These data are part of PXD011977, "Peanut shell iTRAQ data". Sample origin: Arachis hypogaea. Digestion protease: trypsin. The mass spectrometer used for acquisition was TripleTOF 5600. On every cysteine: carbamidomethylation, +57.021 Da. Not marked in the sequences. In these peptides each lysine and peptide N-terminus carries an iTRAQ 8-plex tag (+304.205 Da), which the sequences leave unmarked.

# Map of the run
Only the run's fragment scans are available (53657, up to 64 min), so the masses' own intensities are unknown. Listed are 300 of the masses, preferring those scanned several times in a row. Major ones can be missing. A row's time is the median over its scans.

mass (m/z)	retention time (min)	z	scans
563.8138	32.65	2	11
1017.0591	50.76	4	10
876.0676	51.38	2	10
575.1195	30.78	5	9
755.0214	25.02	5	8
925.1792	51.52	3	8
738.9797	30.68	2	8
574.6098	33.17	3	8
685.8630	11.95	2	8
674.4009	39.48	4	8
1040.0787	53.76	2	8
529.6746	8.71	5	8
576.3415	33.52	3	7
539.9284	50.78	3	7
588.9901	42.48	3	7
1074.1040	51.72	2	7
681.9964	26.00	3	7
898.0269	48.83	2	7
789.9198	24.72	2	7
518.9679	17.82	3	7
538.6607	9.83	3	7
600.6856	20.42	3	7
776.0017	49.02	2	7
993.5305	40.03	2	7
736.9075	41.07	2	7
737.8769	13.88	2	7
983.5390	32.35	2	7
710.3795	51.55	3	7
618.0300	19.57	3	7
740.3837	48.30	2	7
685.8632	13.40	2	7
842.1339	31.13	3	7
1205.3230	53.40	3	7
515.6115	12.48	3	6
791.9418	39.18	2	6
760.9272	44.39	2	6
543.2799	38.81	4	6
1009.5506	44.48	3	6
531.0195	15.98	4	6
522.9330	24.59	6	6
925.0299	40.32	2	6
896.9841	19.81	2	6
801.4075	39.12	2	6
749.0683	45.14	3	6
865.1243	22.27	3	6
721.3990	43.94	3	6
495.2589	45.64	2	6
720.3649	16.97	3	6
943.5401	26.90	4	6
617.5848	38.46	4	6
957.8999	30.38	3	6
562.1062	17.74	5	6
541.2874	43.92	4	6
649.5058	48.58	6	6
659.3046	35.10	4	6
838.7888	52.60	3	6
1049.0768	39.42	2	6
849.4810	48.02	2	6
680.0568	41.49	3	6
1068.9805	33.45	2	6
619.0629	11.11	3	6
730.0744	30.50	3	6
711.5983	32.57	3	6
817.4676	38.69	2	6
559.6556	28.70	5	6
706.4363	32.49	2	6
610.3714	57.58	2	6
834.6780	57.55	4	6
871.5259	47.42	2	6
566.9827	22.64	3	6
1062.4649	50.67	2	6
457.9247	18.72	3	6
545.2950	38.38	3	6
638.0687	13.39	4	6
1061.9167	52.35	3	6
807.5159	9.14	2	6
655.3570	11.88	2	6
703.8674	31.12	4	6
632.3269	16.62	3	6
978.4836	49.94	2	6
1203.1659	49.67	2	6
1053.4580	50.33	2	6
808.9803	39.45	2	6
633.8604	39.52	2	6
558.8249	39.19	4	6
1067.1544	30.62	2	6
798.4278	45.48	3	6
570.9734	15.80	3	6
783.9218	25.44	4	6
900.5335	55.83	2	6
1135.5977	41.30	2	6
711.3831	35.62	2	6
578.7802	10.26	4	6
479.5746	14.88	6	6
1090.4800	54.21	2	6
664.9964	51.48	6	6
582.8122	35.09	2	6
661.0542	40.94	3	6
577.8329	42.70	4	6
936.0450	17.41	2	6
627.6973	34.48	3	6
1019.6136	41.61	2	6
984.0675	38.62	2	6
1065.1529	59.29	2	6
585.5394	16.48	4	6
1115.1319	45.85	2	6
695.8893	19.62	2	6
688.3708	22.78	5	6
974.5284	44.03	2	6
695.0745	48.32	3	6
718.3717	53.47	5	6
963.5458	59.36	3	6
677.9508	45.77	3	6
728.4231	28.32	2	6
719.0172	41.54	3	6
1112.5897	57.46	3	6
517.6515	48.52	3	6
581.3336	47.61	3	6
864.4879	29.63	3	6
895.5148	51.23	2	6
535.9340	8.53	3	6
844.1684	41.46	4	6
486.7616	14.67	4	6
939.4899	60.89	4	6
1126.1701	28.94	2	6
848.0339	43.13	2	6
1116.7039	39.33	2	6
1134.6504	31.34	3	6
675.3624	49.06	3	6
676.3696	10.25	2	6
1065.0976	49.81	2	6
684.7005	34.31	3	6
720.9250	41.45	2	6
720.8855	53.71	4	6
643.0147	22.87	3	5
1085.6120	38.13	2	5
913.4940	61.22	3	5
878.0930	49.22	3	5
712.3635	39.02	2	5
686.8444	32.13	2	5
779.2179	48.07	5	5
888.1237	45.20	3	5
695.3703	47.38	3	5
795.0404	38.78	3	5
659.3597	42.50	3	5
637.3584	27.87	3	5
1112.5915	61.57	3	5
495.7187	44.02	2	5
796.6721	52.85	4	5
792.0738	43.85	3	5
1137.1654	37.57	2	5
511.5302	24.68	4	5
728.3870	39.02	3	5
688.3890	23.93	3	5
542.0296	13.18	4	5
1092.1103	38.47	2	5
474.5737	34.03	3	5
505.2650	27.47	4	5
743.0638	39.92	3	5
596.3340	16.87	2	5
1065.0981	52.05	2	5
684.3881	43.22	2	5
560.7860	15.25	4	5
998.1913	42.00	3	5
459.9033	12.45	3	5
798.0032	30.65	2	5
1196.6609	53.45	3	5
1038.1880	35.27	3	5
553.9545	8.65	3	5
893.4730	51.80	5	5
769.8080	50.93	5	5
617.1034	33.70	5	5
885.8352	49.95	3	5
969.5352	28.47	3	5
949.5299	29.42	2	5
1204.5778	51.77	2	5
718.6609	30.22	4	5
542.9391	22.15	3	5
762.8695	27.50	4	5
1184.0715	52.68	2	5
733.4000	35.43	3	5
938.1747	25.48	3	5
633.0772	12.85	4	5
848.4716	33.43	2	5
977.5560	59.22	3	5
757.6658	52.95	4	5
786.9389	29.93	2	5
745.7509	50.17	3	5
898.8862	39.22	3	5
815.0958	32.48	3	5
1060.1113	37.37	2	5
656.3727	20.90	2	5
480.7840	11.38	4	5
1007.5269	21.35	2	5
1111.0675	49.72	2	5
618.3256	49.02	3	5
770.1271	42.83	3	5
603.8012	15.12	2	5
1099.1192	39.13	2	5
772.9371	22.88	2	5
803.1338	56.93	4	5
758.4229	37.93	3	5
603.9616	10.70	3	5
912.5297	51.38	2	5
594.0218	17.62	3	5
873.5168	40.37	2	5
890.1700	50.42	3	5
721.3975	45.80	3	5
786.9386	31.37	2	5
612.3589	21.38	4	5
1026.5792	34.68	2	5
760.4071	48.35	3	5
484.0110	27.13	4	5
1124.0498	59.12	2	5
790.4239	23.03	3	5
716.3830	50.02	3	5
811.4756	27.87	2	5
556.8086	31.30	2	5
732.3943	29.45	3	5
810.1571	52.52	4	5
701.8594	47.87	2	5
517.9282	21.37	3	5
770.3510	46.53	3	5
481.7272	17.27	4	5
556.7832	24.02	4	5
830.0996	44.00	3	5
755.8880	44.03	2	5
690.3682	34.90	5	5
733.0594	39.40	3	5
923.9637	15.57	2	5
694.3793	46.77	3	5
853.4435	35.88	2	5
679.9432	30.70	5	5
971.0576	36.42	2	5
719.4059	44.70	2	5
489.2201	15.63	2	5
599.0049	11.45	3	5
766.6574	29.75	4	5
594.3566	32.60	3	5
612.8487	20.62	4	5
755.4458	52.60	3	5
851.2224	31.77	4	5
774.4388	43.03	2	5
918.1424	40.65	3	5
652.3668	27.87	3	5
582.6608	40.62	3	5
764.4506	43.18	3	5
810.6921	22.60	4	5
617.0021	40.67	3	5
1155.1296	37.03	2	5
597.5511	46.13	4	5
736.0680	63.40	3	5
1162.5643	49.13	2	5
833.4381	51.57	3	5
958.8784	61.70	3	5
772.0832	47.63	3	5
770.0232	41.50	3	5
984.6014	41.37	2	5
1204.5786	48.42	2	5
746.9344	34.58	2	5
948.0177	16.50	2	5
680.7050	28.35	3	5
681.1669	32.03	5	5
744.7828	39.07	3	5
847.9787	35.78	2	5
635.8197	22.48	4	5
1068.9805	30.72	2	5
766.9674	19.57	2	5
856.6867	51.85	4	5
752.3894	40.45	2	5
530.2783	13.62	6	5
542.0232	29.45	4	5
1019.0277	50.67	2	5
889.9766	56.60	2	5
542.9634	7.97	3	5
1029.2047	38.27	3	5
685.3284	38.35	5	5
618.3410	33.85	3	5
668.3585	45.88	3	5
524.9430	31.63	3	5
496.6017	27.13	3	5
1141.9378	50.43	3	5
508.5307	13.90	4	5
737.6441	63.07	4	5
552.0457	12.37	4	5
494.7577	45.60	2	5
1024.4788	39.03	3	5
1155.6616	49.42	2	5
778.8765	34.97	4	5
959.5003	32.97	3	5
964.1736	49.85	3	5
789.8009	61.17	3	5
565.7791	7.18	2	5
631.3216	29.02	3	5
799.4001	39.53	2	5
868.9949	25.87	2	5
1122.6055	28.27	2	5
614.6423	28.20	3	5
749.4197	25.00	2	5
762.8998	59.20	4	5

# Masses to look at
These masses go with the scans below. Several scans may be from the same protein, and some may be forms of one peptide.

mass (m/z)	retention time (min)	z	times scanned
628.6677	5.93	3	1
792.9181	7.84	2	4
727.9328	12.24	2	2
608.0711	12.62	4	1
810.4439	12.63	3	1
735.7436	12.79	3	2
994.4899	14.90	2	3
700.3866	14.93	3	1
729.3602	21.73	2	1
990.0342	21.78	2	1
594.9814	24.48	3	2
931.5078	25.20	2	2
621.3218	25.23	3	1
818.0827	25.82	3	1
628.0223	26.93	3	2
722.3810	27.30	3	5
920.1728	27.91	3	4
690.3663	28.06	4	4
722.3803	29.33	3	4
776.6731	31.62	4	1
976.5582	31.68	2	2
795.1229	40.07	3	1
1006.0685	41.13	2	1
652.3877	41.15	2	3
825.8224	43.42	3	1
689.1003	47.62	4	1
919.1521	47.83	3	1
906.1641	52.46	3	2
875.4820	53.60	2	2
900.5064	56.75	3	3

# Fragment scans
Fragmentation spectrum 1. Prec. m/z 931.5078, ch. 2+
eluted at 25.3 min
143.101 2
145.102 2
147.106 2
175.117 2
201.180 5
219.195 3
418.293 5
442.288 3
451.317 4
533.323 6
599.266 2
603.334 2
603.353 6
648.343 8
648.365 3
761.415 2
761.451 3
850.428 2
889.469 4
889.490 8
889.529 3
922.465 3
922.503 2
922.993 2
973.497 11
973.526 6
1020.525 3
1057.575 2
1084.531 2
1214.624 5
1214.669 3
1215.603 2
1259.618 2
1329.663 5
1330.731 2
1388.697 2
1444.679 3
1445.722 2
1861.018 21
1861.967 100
Matches:
1. LDDLQPASDEVISR [very high]
Protein: Nudix hydrolase domain-containing protein (Ahy_B09g094550, A0A444XC46)
Fragment ions:
| m/z | ion |
|---|---|
| 175.117 | y1 |
| 603.353 | y5 |
| 973.497 | y9 |
| 1214.624 | y11 |
| 1329.663 | y12 |
| 1444.679 | y13 |
| 418.293 | b1 |
| 533.323 | b2 |
| 648.343 | b3 |
| 761.415 | b4 |
| 889.490 | b5 |
| 1057.575 | b7 |
| 1259.618 | b9 |
| 1388.697 | b10 |
| 1084.531 | y10-NH3 |
| 922.503 | p-H2O 2+ |
| 922.993 | p-NH3 2+ |
| 1861.967 | p |
| 599.266 | int(PASDEV) |

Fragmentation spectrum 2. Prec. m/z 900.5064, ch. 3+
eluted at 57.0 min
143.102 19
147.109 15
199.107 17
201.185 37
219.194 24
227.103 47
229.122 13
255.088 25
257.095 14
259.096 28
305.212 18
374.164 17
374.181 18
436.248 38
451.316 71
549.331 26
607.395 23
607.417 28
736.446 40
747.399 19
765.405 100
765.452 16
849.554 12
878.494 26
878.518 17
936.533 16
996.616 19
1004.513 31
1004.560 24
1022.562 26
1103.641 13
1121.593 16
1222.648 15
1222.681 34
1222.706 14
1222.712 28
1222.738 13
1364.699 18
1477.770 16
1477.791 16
Matches:
1. MLSEIGSVENIPEFIEGVK [very high]
Protein: Citrate synthase (Ahy_A07g031372, A0A445C3L9)
Fragment ions:
| m/z | ion |
|---|---|
| 451.316 | y1 |
| 607.417 | y3 |
| 736.446 | y4 |
| 996.616 | y6 |
| 1222.706 | y8 |
| 436.248 | b1 |
| 549.331 | b2 |
| 765.405 | b4 |
| 878.494 | b5 |
| 1022.562 | b7 |
| 1364.699 | b10 |
| 1477.791 | b11 |
| 747.399 | b4-H2O |
| 199.107 | int(PE-CO) |
| 227.103 | int(PE) |
| 305.212 | tag ion |

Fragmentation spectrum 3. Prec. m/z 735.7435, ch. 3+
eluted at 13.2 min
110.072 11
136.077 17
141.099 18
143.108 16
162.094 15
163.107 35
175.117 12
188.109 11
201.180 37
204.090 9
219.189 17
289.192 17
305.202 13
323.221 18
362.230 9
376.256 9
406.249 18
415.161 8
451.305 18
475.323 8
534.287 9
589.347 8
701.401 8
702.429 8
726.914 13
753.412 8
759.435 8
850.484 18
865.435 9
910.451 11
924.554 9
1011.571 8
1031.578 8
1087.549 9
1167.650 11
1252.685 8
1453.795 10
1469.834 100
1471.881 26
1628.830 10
Matches: no confident match

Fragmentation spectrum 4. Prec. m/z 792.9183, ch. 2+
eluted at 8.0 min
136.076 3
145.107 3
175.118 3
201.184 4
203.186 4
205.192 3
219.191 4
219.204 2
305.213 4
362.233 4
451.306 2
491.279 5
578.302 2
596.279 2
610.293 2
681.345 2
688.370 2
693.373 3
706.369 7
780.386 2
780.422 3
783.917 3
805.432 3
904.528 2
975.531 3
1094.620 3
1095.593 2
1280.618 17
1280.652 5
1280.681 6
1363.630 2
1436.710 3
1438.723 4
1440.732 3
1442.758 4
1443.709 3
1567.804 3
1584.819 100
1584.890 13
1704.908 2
Matches:
1. GESQVVAGTNYR [very high]
Protein: Cystatin domain-containing protein (Ahy_A04g021117, A0A445DJF9)
Fragment ions:
| m/z | ion |
|---|---|
| 175.118 | y1 |
| 610.293 | y5 |
| 681.345 | y6 |
| 780.386 | y7 |
| 362.233 | b1 |
| 491.279 | b2 |
| 578.302 | b3 |
| 706.369 | b4 |
| 805.432 | b5 |
| 975.531 | b7 |
| 688.370 | b4-H2O |
| 783.917 | p-H2O 2+ |
| 1584.819 | p |
| 136.076 | immonium Y |
| 305.213 | tag ion |

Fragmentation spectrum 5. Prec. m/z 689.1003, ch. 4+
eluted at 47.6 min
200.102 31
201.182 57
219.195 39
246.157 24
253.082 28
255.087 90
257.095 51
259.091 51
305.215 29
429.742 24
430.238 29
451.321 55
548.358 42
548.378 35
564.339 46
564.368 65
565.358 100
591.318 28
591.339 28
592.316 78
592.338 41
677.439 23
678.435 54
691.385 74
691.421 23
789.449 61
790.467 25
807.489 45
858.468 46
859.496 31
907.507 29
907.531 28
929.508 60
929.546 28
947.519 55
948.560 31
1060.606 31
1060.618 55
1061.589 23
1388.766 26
Matches:
1. TFVGNEMFDGTMVNVADGLK [low]
Protein: Alpha-ketoglutarate-dependent dioxygenase AlkB-like domain-containing protein (Ahy_B03g061942, A0A444ZST5), if the peptide is right
Fragment ions:
| m/z | ion |
|---|---|
| 451.321 | y1 |
| 807.489 | y5 |
| 790.467 | y5-NH3 |
| 691.421 | b4-H2O |
| 305.215 | tag ion |

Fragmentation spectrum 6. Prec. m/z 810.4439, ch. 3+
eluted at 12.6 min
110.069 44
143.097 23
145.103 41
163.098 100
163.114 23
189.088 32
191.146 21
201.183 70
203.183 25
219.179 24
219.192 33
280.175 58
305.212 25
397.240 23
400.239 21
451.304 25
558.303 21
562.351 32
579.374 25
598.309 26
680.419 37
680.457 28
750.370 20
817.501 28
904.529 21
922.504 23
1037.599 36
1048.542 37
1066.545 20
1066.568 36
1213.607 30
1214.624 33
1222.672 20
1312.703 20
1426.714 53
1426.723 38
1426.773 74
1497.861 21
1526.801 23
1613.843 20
Matches:
1. NREFAGSFVNVSHTQK [very high]
Protein: Tyrosinase copper-binding domain-containing protein (Ahy_A03g011634, A0A445DRA1)
Fragment ions:
| m/z | ion |
|---|---|
| 579.374 | y2 |
| 680.419 | y3 |
| 904.529 | y5 |
| 922.504 | b5 |
| 1066.568 | b7 |
| 1213.607 | b8 |
| 1312.703 | b9 |
| 1426.723 | b10 |
| 562.351 | y2-NH3 |
| 400.239 | y4-H2O 2+ |
| 1048.542 | b7-H2O |
| 598.309 | b8-H2O 2+ |
| 110.069 | immonium H |
| 305.212 | tag ion |

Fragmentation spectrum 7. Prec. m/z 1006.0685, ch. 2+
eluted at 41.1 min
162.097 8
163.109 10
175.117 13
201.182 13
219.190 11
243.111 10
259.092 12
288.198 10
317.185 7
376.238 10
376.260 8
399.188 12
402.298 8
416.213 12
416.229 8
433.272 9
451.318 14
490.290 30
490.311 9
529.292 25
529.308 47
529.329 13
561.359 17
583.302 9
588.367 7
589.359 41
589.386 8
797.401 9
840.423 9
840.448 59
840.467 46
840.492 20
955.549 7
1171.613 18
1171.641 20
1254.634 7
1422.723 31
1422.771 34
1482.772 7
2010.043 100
Matches:
1. AGGVPAWLDPVDIPSGR [very high]
Protein: MYND-type domain-containing protein (Ahy_A10g051275, A0A445BC72)
Fragment ions:
| m/z | ion |
|---|---|
| 175.117 | y1 |
| 416.229 | y4 |
| 529.308 | y5 |
| 840.448 | y8 |
| 1254.634 | y11 |
| 1422.723 | y13 |
| 433.272 | b2 |
| 490.290 | b3 |
| 589.359 | b4 |
| 1171.641 | b9 |
| 1482.772 | b12 |

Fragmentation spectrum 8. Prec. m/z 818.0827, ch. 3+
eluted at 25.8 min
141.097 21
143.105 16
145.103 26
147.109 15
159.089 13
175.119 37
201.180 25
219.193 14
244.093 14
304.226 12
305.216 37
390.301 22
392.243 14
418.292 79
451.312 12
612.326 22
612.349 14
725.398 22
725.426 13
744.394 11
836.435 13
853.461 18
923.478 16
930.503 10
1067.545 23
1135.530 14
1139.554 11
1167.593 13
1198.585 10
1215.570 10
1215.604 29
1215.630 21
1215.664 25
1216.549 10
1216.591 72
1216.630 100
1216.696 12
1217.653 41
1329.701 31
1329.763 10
Matches:
1. SYGLQQDAFAGSSSSSSSLLR [high]
Protein: BHLH domain-containing protein (Ahy_A09g041704, A0A445BDJ6)
Fragment ions:
| m/z | ion |
|---|---|
| 175.119 | y1 |
| 836.435 | y8 |
| 923.478 | y9 |
| 1067.545 | y11 |
| 392.243 | b1 |
| 612.326 | b3 |
| 725.426 | b4 |
| 853.461 | b5 |
| 1167.593 | b8 |

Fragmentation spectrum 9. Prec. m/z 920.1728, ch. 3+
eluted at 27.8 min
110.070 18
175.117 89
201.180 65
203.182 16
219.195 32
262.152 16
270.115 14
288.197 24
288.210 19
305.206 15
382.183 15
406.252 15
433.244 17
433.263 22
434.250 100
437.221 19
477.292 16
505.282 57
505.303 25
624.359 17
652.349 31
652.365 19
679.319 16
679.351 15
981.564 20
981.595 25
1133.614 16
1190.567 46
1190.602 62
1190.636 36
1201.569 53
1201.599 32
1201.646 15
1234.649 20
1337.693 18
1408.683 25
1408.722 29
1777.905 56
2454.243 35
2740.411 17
Matches:
1. EKDEREETLVLEIEFDR [high]
Protein: Tyrosinase copper-binding domain-containing protein (Ahy_A03g011634, A0A445DRA1)
Fragment ions:
| m/z | ion |
|---|---|
| 175.117 | y1 |
| 437.221 | y3 |
| 679.351 | y5 |
| 1133.614 | y9 |
| 1234.649 | y10 |
| 1777.905 | y14 |
| 434.250 | b1 |
| 981.595 | b3 |

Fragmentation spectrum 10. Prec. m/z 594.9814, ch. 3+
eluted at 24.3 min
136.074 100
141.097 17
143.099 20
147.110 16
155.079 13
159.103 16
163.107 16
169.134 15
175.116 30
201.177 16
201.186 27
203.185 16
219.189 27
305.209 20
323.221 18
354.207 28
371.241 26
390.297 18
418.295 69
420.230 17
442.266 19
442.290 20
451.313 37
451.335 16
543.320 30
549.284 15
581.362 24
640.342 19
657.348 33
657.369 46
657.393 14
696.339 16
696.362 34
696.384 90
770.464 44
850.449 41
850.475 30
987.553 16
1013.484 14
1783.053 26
Matches:
1. LYDPGYLNTAPVR [very high]
Protein: Citrate synthase (Ahy_A07g031372, A0A445C3L9)
Fragment ions:
| m/z | ion |
|---|---|
| 175.116 | y1 |
| 371.241 | y3 |
| 543.320 | y5 |
| 657.369 | y6 |
| 770.464 | y7 |
| 418.295 | b1 |
| 581.362 | b2 |
| 696.384 | b3 |
| 850.449 | b5 |
| 354.207 | y3-NH3 |
| 640.342 | y6-NH3 |
| 390.297 | a1 |
| 136.074 | immonium Y |
| 305.209 | tag ion |

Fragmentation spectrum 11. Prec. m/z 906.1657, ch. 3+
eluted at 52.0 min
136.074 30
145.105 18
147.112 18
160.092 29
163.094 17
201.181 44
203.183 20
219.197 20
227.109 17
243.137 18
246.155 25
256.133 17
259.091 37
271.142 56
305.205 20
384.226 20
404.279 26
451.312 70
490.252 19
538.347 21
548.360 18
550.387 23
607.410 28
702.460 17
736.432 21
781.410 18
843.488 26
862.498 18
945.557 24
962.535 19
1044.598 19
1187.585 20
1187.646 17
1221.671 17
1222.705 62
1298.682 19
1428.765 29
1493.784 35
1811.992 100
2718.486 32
Matches:
1. M[Oxidation]LSEIGSVENIPEFIEGVK at M+1 [high]
Protein: Citrate synthase (Ahy_A07g031372, A0A445C3L9)
Fragment ions:
| m/z | ion |
|---|---|
| 550.387 | y2 |
| 607.410 | y3 |
| 1222.705 | y8 |
| 781.410 | b4 |
| 1493.784 | b11 |

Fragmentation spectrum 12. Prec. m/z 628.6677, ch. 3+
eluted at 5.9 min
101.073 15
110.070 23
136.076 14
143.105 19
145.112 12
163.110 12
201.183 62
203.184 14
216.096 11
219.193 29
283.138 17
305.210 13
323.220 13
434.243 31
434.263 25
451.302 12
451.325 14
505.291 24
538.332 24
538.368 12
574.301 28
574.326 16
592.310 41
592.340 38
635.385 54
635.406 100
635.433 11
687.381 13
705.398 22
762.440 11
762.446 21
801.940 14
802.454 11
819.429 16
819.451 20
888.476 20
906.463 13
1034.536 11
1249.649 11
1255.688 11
Matches:
1. EASLGGSQSQPSK [very high]
Protein: GBF-interacting protein 1 N-terminal domain-containing protein (Ahy_B03g061645, A0A444ZRL1)
Fragment ions:
| m/z | ion |
|---|---|
| 451.325 | y1 |
| 635.406 | y3 |
| 434.263 | b1 |
| 505.291 | b2 |
| 705.398 | b4 |
| 762.440 | b5 |
| 819.451 | b6 |
| 1034.536 | b8 |
| 1249.649 | b10 |
| 888.476 | b7-H2O |
| 101.073 | immonium Q |

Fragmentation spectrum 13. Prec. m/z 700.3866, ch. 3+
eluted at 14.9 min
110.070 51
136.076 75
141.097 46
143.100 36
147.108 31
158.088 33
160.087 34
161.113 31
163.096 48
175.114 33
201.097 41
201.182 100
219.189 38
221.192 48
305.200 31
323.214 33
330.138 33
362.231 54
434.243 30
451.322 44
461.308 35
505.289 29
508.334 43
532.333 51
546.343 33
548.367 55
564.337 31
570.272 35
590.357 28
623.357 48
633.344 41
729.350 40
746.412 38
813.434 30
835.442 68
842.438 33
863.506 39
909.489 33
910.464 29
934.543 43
Matches: unassigned

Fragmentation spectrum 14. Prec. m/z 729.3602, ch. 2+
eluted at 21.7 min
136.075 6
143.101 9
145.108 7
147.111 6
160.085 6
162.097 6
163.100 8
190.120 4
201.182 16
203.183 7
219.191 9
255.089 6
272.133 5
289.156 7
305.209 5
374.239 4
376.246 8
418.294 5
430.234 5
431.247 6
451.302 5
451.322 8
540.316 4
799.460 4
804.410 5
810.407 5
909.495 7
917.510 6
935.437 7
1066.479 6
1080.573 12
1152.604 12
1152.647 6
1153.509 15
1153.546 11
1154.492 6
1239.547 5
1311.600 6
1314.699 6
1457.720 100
Matches:
1. SMTWVMENR [high]
Protein: Uncharacterized protein (Ahy_A07g031573, A0A445C4D0)
Fragment ions:
| m/z | ion |
|---|---|
| 935.437 | y7 |
| 1066.479 | y8 |
| 810.407 | b4 |
| 909.495 | b5 |
| 272.133 | y2-NH3 |
| 1457.720 | p |

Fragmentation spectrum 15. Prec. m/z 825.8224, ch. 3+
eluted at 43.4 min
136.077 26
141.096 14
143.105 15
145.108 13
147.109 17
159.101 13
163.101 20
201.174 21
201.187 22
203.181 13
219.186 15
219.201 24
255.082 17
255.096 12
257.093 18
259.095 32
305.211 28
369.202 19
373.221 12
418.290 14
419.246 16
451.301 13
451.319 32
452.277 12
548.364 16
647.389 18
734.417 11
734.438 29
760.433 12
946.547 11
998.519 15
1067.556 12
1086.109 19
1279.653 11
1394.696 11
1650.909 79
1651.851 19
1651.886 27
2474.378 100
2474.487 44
Matches:
1. LNDLWAFDVVDKK [high]
Protein: Nitrile-specifier protein (Ahy_B04g068970, A0A444ZBG5)
Fragment ions:
| m/z | ion |
|---|---|
| 451.319 | y1 |
| 418.290 | b1 |
| 946.547 | b5 |
| 1279.653 | b8 |
| 305.211 | tag ion |

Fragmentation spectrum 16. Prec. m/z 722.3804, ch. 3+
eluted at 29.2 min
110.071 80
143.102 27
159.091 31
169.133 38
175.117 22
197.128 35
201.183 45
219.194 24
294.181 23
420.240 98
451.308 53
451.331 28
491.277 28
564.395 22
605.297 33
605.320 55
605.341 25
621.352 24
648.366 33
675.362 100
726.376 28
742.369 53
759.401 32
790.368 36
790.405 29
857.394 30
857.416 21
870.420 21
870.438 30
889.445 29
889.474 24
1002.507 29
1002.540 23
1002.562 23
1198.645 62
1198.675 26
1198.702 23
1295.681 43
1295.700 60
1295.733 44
Matches:
1. N[Deamidated]ANHQPPVLVDLSWNR [very high]
Protein: Tyrosinase copper-binding domain-containing protein (Ahy_A03g011634, A0A445DRA1)
Fragment ions:
| m/z | ion |
|---|---|
| 175.117 | y1 |
| 675.362 | y5 |
| 889.445 | y7 |
| 1002.540 | y8 |
| 1198.645 | y10 |
| 1295.700 | y11 |
| 648.366 | y11 2+ |
| 420.240 | b1 |
| 491.277 | b2 |
| 605.320 | b3 |
| 742.369 | b4 |
| 870.438 | b5 |
| 169.133 | int(PV-CO) |
| 197.128 | int(PV) |
| 294.181 | int(PPV) |
| 110.071 | immonium H |
| 159.091 | immonium W |

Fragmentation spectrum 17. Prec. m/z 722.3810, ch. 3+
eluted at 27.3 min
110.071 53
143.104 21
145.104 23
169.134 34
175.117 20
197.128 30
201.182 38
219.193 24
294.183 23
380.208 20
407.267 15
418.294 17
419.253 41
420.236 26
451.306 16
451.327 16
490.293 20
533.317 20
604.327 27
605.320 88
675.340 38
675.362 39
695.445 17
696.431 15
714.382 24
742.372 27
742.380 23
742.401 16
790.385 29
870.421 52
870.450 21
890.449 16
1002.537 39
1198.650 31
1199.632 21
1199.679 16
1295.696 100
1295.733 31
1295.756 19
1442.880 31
Same precursor as scan 16, but 2 min earlier. A modification may sit on another residue here, which would move the fragments between the two sites. Recurring here: scan 16's b3, b4, b5, y1, y5, y8, y10 and y11.
Matches:
1. NAN[Deamidated]HQPPVLVDLSWNR [very high]
Protein: Tyrosinase copper-binding domain-containing protein (Ahy_A03g011634, A0A445DRA1)
Fragment ions:
| m/z | ion |
|---|---|
| 175.117 | y1 |
| 675.362 | y5 |
| 790.385 | y6 |
| 1002.537 | y8 |
| 1198.650 | y10 |
| 1295.696 | y11 |
| 419.253 | b1 |
| 490.293 | b2 |
| 605.320 | b3 |
| 742.380 | b4 |
| 870.450 | b5 |
| 714.382 | a4 |
| 169.134 | int(PV-CO) |
| 197.128 | int(PV) |
| 294.183 | int(PPV) |
| 407.267 | int(PPVL) |
| 110.071 | immonium H |

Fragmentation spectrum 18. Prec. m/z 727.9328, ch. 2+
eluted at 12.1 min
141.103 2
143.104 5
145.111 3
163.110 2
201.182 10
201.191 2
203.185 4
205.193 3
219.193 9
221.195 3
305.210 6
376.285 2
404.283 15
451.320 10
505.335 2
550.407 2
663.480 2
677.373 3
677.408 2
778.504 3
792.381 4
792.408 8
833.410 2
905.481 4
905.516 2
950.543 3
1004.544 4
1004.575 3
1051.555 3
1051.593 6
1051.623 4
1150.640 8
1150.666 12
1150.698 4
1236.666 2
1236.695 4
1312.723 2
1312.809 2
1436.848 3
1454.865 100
Matches:
1. VTGDDLVK [very high]
Protein: Tyrosinase copper-binding domain-containing protein (Ahy_A03g011634, A0A445DRA1)
Fragment ions:
| m/z | ion |
|---|---|
| 451.320 | y1 |
| 663.480 | y3 |
| 778.504 | y4 |
| 950.543 | y6 |
| 1051.593 | y7 |
| 404.283 | b1 |
| 505.335 | b2 |
| 677.373 | b4 |
| 792.408 | b5 |
| 905.481 | b6 |
| 1004.544 | b7 |
| 376.285 | a1 |
| 1454.865 | p |

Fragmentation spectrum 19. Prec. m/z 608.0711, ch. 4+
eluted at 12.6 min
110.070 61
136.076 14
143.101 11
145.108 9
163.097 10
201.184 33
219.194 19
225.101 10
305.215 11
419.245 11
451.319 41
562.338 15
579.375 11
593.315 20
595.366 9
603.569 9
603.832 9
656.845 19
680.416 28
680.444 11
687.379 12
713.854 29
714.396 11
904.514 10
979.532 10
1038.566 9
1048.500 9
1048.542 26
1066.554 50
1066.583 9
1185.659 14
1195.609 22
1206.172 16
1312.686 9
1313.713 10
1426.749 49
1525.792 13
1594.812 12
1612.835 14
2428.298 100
The same neutral mass as scan 6, at another charge and at about the same time. Recurring here: that scan's b7, b9, b10, y2, y3 and y5.
Matches:
1. NREFAGSFVNVSHTQK [very high]
Protein: Tyrosinase copper-binding domain-containing protein (Ahy_A03g011634, A0A445DRA1)
Fragment ions:
| m/z | ion |
|---|---|
| 451.319 | y1 |
| 579.375 | y2 |
| 680.416 | y3 |
| 904.514 | y5 |
| 979.532 | b6 |
| 1066.554 | b7 |
| 1312.686 | b9 |
| 656.845 | b9 2+ |
| 1426.749 | b10 |
| 1525.792 | b11 |
| 1612.835 | b12 |
| 687.379 | b3-NH3 |
| 1048.542 | b7-H2O |
| 1195.609 | b8-H2O |
| 1594.812 | b12-H2O |
| 1038.566 | a7 |
| 603.832 | p-NH3 4+ |
| 110.070 | immonium H |

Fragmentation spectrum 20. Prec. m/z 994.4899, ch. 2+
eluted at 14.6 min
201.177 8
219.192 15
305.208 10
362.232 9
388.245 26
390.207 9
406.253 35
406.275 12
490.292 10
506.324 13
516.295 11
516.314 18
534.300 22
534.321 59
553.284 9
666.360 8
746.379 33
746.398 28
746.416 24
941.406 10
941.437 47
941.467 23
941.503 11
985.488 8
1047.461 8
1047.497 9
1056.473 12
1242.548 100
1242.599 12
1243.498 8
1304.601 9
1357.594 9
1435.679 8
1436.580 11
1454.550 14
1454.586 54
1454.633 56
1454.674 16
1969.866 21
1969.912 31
Matches:
1. TQPN[Deamidated]GEDMGSLYSAGR [high]
Protein: Tyrosinase copper-binding domain-containing protein (Ahy_A03g011634, A0A445DRA1)
Fragment ions:
| m/z | ion |
|---|---|
| 390.207 | y4 |
| 666.360 | y6 |
| 941.437 | y9 |
| 1056.473 | y10 |
| 1242.548 | y12 |
| 1357.594 | y13 |
| 1454.633 | y14 |
| 406.253 | b1 |
| 534.321 | b2 |
| 746.398 | b4 |
| 1047.497 | b7 |
| 1435.679 | b11 |
| 516.314 | b2-H2O |
| 506.324 | a2 |

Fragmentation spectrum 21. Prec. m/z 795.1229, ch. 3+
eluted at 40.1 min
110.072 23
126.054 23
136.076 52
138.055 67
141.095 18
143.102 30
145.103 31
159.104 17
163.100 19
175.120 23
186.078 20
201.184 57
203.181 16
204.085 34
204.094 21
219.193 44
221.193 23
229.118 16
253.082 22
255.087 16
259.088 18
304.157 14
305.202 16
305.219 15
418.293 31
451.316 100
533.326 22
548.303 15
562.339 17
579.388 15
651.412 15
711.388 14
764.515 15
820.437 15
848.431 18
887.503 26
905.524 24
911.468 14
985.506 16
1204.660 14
Matches:
1. LSLGETIADSGPSSLSLK [high]
Protein: Uncharacterized protein (Ahy_A01g002917, A0A445ERR5)
Fragment ions:
| m/z | ion |
|---|---|
| 451.316 | y1 |
| 764.515 | y4 |
| 418.293 | b1 |
| 905.524 | b6 |
| 1204.660 | b9 |
| 887.503 | b6-H2O |

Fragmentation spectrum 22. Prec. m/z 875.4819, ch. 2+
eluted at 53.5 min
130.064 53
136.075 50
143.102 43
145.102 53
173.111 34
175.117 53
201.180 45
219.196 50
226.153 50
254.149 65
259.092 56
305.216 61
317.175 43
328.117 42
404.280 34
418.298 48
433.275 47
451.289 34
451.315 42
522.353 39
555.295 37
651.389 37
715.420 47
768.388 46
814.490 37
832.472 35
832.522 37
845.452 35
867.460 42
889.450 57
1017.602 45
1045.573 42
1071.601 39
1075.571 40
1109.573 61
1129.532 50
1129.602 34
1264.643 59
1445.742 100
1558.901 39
Matches:
1. GALEWVFPNWAR [high]
Protein: Starch synthase, chloroplastic/amyloplastic (Ahy_A08g038001, A0A445BSC4)
Fragment ions:
| m/z | ion |
|---|---|
| 175.117 | y1 |
| 889.450 | y7 |
| 433.275 | b2 |

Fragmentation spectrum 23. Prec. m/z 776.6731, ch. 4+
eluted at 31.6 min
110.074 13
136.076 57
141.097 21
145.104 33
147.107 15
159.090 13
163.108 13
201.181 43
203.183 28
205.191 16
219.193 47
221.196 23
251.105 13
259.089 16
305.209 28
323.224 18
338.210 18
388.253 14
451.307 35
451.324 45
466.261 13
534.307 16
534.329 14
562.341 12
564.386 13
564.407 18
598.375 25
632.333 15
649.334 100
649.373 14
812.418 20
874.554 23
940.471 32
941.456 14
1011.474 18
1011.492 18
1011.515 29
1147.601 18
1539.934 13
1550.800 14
Matches:
1. TQDYQAVVWEKPWEHFK [very high]
Protein: Cystatin domain-containing protein (Ahy_A04g021117, A0A445DJF9)
Fragment ions:
| m/z | ion |
|---|---|
| 451.324 | y1 |
| 598.375 | y2 |
| 1147.601 | y6 |
| 534.329 | b2 |
| 649.334 | b3 |
| 812.418 | b4 |
| 940.471 | b5 |
| 1011.515 | b6 |
| 632.333 | b3-NH3 |
| 110.074 | immonium H |
| 136.076 | immonium Y |
| 159.090 | immonium W |

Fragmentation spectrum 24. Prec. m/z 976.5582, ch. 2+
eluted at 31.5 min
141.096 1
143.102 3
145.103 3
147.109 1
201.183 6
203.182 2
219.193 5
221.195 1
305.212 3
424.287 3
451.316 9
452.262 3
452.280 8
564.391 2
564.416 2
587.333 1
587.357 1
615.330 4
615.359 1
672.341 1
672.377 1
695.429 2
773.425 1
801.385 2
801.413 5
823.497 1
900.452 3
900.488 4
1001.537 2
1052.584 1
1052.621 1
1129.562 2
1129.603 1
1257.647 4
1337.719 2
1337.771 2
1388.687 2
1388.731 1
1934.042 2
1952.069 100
Matches:
1. FYGEVTQQMLK [very high]
Protein: Phosphoribulokinase (Ahy_Scaffold1g107368, A0A444WVJ5)
Fragment ions:
| m/z | ion |
|---|---|
| 451.316 | y1 |
| 695.429 | y3 |
| 823.497 | y4 |
| 1052.621 | y6 |
| 1337.719 | y9 |
| 452.280 | b1 |
| 672.377 | b3 |
| 801.413 | b4 |
| 900.488 | b5 |
| 1001.537 | b6 |
| 1129.603 | b7 |
| 1257.647 | b8 |
| 1388.687 | b9 |
| 424.287 | a1 |
| 587.357 | a2 |
| 305.212 | tag ion |

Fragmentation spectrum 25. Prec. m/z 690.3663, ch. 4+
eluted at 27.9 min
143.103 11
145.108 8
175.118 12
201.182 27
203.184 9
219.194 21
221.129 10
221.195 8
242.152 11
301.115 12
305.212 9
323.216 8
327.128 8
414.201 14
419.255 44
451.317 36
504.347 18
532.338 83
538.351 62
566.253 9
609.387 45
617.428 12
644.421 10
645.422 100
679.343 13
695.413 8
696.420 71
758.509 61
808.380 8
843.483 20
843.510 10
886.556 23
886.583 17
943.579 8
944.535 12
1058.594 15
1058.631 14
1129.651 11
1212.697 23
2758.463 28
Matches:
1. EKDEREETLVLEIEFDR [high]
Protein: Tyrosinase copper-binding domain-containing protein (Ahy_A03g011634, A0A445DRA1)
Fragment ions:
| m/z | ion |
|---|---|
| 175.118 | y1 |
| 566.253 | y4 |
| 679.343 | y5 |
| 808.380 | y6 |
| 2758.463 | p |
| 305.212 | tag ion |

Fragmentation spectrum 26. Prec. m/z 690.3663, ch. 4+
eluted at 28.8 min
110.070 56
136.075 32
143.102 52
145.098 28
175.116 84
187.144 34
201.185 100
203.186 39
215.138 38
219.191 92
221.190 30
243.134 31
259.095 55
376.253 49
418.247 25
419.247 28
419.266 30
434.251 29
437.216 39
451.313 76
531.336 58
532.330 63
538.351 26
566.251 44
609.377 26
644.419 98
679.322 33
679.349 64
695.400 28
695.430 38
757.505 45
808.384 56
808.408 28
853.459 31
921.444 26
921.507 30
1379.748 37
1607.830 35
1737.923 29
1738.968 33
Same precursor as scan 25. The peaks in common include scan 25's y1, y4, y5 and y6.
Matches:
1. EKDEREETLVLEIEFDR [high]
Protein: Tyrosinase copper-binding domain-containing protein (Ahy_A03g011634, A0A445DRA1)
Fragment ions:
| m/z | ion |
|---|---|
| 175.116 | y1 |
| 437.216 | y3 |
| 566.251 | y4 |
| 679.349 | y5 |
| 808.384 | y6 |
| 434.251 | b1 |
| 1738.968 | b9 |
| 1607.830 | b8-H2O |
| 1379.748 | p 2+ |

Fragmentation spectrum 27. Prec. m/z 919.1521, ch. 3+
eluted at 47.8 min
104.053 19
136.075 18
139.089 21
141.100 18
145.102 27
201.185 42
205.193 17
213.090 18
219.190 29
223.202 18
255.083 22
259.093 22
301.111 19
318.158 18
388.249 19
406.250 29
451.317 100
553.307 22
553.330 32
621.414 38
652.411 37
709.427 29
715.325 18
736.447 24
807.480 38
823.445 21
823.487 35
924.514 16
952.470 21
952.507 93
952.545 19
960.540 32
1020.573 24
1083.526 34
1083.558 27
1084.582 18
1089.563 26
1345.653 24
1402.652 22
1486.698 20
Matches:
1. TFVGNEMFDGTMVNVADGLK at M+2 [high]
2. TFVGNEMFDGTMVN[Deamidated]VADGLK at M+1 [very low]
The 1 Da shift has two readings: isotope or deamidation.
Protein: Alpha-ketoglutarate-dependent dioxygenase AlkB-like domain-containing protein (Ahy_B03g061942, A0A444ZST5)
Fragment ions (top candidate):
| m/z | ion |
|---|---|
| 451.317 | y1 |
| 621.414 | y3 |
| 736.447 | y4 |
| 807.480 | y5 |
| 553.330 | b2 |
| 709.427 | b4 |
| 823.445 | b5 |
| 952.507 | b6 |
| 1083.558 | b7 |
| 1345.653 | b9 |
| 1402.652 | b10 |
| 1486.698 | b11-NH3 |
| 104.053 | immonium M |

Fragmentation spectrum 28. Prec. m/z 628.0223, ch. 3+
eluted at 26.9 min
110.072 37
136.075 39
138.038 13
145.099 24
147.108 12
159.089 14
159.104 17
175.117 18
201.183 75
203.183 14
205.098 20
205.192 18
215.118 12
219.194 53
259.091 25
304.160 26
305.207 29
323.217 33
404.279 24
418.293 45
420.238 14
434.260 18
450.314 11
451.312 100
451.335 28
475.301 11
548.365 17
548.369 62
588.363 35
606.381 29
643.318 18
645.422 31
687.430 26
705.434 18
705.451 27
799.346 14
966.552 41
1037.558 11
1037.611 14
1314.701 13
Matches:
1. LTSVFGGAAEPPK [very high]
Protein: Phosphoribulokinase (Ahy_Scaffold1g107368, A0A444WVJ5)
Fragment ions:
| m/z | ion |
|---|---|
| 451.312 | y1 |
| 548.369 | y2 |
| 645.422 | y3 |
| 323.217 | y3 2+ |
| 418.293 | b1 |
| 606.381 | b3 |
| 705.451 | b4 |
| 966.552 | b7 |
| 1037.611 | b8 |
| 588.363 | b3-H2O |
| 687.430 | b4-H2O |
| 205.098 | int(FG) |

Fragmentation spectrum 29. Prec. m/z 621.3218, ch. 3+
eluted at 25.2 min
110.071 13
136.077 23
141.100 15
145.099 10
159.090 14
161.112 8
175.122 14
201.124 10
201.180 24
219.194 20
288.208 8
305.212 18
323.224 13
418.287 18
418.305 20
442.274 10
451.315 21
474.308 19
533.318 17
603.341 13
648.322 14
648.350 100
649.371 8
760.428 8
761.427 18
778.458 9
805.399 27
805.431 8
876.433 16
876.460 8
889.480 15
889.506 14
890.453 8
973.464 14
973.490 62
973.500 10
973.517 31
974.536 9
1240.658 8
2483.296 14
The same neutral mass as scan 1, at another charge and at about the same time. The peaks in common include scan 1's b1, b2, b3, b4, b5, y1, y5 and y9.
Matches:
1. LDDLQPASDEVISR [very high]
Protein: Nudix hydrolase domain-containing protein (Ahy_B09g094550, A0A444XC46)
Fragment ions:
| m/z | ion |
|---|---|
| 175.122 | y1 |
| 474.308 | y4 |
| 603.341 | y5 |
| 805.399 | y7 |
| 876.433 | y8 |
| 973.490 | y9 |
| 418.287 | b1 |
| 533.318 | b2 |
| 648.350 | b3 |
| 761.427 | b4 |
| 889.506 | b5 |
| 201.124 | int(IS) |
| 305.212 | tag ion |

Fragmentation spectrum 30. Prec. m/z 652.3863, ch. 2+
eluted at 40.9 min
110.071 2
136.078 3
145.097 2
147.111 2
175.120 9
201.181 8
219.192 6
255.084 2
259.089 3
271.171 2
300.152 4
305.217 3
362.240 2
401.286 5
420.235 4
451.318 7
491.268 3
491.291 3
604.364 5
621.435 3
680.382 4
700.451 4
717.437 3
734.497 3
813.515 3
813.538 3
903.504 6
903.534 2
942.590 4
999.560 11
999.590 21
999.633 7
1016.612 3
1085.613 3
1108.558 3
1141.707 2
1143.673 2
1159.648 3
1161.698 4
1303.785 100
Matches:
1. GELIGEILR [high]
Protein: Thioredoxin domain-containing protein (Ahy_A06g026174, A0A445CJP2)
Fragment ions:
| m/z | ion |
|---|---|
| 175.120 | y1 |
| 401.286 | y3 |
| 813.515 | y7 |
| 362.240 | b1 |
| 491.268 | b2 |
| 604.364 | b3 |
| 717.437 | b4 |
| 903.504 | b6 |
| 1016.612 | b7 |
| 1303.785 | p |

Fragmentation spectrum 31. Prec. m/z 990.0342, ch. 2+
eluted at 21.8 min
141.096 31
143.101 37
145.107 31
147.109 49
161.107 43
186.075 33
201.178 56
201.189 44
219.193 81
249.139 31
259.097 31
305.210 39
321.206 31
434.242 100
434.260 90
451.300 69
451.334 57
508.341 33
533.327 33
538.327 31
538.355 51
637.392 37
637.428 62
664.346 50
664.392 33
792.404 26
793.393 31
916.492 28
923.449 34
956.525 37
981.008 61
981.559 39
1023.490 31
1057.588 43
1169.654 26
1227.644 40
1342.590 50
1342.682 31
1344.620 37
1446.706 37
Matches:
1. EVMEETGFDVSK [very high]
Protein: Nudix hydrolase domain-containing protein (Ahy_B09g094550, A0A444XC46)
Fragment ions:
| m/z | ion |
|---|---|
| 538.355 | y2 |
| 637.428 | y3 |
| 956.525 | y6 |
| 1057.588 | y7 |
| 1446.706 | y10 |
| 434.260 | b1 |
| 533.327 | b2 |
| 793.393 | b4 |
| 1023.490 | b6 |
| 1342.590 | b9 |
| 981.008 | p-H2O 2+ |

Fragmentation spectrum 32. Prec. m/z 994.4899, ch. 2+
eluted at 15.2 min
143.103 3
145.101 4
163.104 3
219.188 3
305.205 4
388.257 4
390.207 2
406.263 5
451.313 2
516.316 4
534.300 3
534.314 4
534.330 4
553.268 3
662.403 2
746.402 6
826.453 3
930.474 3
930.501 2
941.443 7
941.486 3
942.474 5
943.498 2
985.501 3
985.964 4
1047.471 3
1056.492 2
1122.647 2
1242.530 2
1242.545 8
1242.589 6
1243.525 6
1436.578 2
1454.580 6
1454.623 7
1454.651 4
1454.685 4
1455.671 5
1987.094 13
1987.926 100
Same precursor as scan 20. Recurring here: scan 20's b1, b2, b4, y4, y9, y10, y12 and y14.
Matches:
1. TQPN[Deamidated]GEDMGSLYSAGR [high]
Protein: Tyrosinase copper-binding domain-containing protein (Ahy_A03g011634, A0A445DRA1)
Fragment ions:
| m/z | ion |
|---|---|
| 390.207 | y4 |
| 553.268 | y5 |
| 941.443 | y9 |
| 1056.492 | y10 |
| 1242.545 | y12 |
| 1454.623 | y14 |
| 406.263 | b1 |
| 534.314 | b2 |
| 746.402 | b4 |
| 1047.471 | b7 |
| 516.316 | b2-H2O |
| 985.964 | p-NH3 2+ |
| 1987.926 | p |

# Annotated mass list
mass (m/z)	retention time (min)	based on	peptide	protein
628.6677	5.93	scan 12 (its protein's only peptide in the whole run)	EASLGGSQSQPSK	GBF-interacting protein 1 N-terminal domain-containing protein (A0A444ZRL1) (rests on one peptide)
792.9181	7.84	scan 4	GESQVVAGTNYR	Cystatin domain-containing protein (A0A445DJF9)
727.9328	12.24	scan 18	VTGDDLVK	Tyrosinase copper-binding domain-containing protein (A0A445DRA1)
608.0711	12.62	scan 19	NREFAGSFVNVSHTQK	Tyrosinase copper-binding domain-containing protein (A0A445DRA1)
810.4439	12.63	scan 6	NREFAGSFVNVSHTQK	Tyrosinase copper-binding domain-containing protein (A0A445DRA1)
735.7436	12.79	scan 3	unknown	-
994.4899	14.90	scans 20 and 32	TQPN[Deamidated]GEDMGSLYSAGR	Tyrosinase copper-binding domain-containing protein (A0A445DRA1)
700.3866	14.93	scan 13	unknown	-
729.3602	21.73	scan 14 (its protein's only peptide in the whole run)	SMTWVMENR	Uncharacterized protein (A0A445C4D0) (rests on one peptide)
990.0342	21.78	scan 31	EVMEETGFDVSK	Nudix hydrolase domain-containing protein (A0A444XC46)
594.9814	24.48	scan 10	LYDPGYLNTAPVR	Citrate synthase (A0A445C3L9)
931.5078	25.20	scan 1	LDDLQPASDEVISR	Nudix hydrolase domain-containing protein (A0A444XC46)
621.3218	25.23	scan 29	LDDLQPASDEVISR	Nudix hydrolase domain-containing protein (A0A444XC46)
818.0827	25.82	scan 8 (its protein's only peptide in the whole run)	SYGLQQDAFAGSSSSSSSLLR	BHLH domain-containing protein (A0A445BDJ6) (rests on one peptide)
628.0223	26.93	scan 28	LTSVFGGAAEPPK	Phosphoribulokinase (A0A444WVJ5)
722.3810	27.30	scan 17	NAN[Deamidated]HQPPVLVDLSWNR	Tyrosinase copper-binding domain-containing protein (A0A445DRA1)
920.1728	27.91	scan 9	EKDEREETLVLEIEFDR	Tyrosinase copper-binding domain-containing protein (A0A445DRA1)
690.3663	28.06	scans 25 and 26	EKDEREETLVLEIEFDR	Tyrosinase copper-binding domain-containing protein (A0A445DRA1)
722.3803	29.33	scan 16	N[Deamidated]ANHQPPVLVDLSWNR	Tyrosinase copper-binding domain-containing protein (A0A445DRA1)
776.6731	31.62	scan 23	TQDYQAVVWEKPWEHFK	Cystatin domain-containing protein (A0A445DJF9)
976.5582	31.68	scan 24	FYGEVTQQMLK	Phosphoribulokinase (A0A444WVJ5)
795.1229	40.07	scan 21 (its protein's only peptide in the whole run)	LSLGETIADSGPSSLSLK	Uncharacterized protein (A0A445ERR5) (rests on one peptide)
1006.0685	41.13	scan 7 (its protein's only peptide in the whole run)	AGGVPAWLDPVDIPSGR	MYND-type domain-containing protein (A0A445BC72) (rests on one peptide)
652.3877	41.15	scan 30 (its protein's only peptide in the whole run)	GELIGEILR	Thioredoxin domain-containing protein (A0A445CJP2) (rests on one peptide)
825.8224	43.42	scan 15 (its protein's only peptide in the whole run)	LNDLWAFDVVDKK	Nitrile-specifier protein (A0A444ZBG5) (rests on one peptide)
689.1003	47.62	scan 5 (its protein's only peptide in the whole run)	TFVGNEMFDGTMVNVADGLK (uncertain)	Alpha-ketoglutarate-dependent dioxygenase AlkB-like domain-containing protein (A0A444ZST5), if the peptide is right (rests on one peptide)
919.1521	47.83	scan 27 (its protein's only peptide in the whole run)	TFVGNEMFDGTMVNVADGLK at M+2	Alpha-ketoglutarate-dependent dioxygenase AlkB-like domain-containing protein (A0A444ZST5) (rests on one peptide)
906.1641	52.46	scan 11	M[Oxidation]LSEIGSVENIPEFIEGVK at M+1	Citrate synthase (A0A445C3L9)
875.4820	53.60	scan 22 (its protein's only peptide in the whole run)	GALEWVFPNWAR	Starch synthase, chloroplastic/amyloplastic (A0A445BSC4) (rests on one peptide)
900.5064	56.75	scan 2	MLSEIGSVENIPEFIEGVK	Citrate synthase (A0A445C3L9)

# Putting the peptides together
- Scans 1, 29 and 31: 2 peptides of Nudix hydrolase domain-containing protein (Ahy_B09g094550, A0A444XC46). These scans cover residues 181-192 and 239-252 of its 350 residues.
- Scans 2, 10 and 11: 2 peptides of Citrate synthase (Ahy_A07g031372, A0A445C3L9). These scans cover residues 94-106 and 377-395 of its 554 residues.
- Scans 4 and 23: 2 peptides of Cystatin domain-containing protein (Ahy_A04g021117, A0A445DJF9). These scans cover residues 69-80 and 91-107 of its 116 residues.
- Scans 6, 9, 16, 17, 18, 19, 20, 25, 26 and 32: 5 peptides of Tyrosinase copper-binding domain-containing protein (Ahy_A03g011634, A0A445DRA1). These scans cover residues 133-140, 248-263, 328-343, 464-480 and 503-518 of its 571 residues.
- Scans 24 and 28: 2 peptides of Phosphoribulokinase (Ahy_Scaffold1g107368, A0A444WVJ5). These scans cover residues 85-97 and 358-368 of its 411 residues.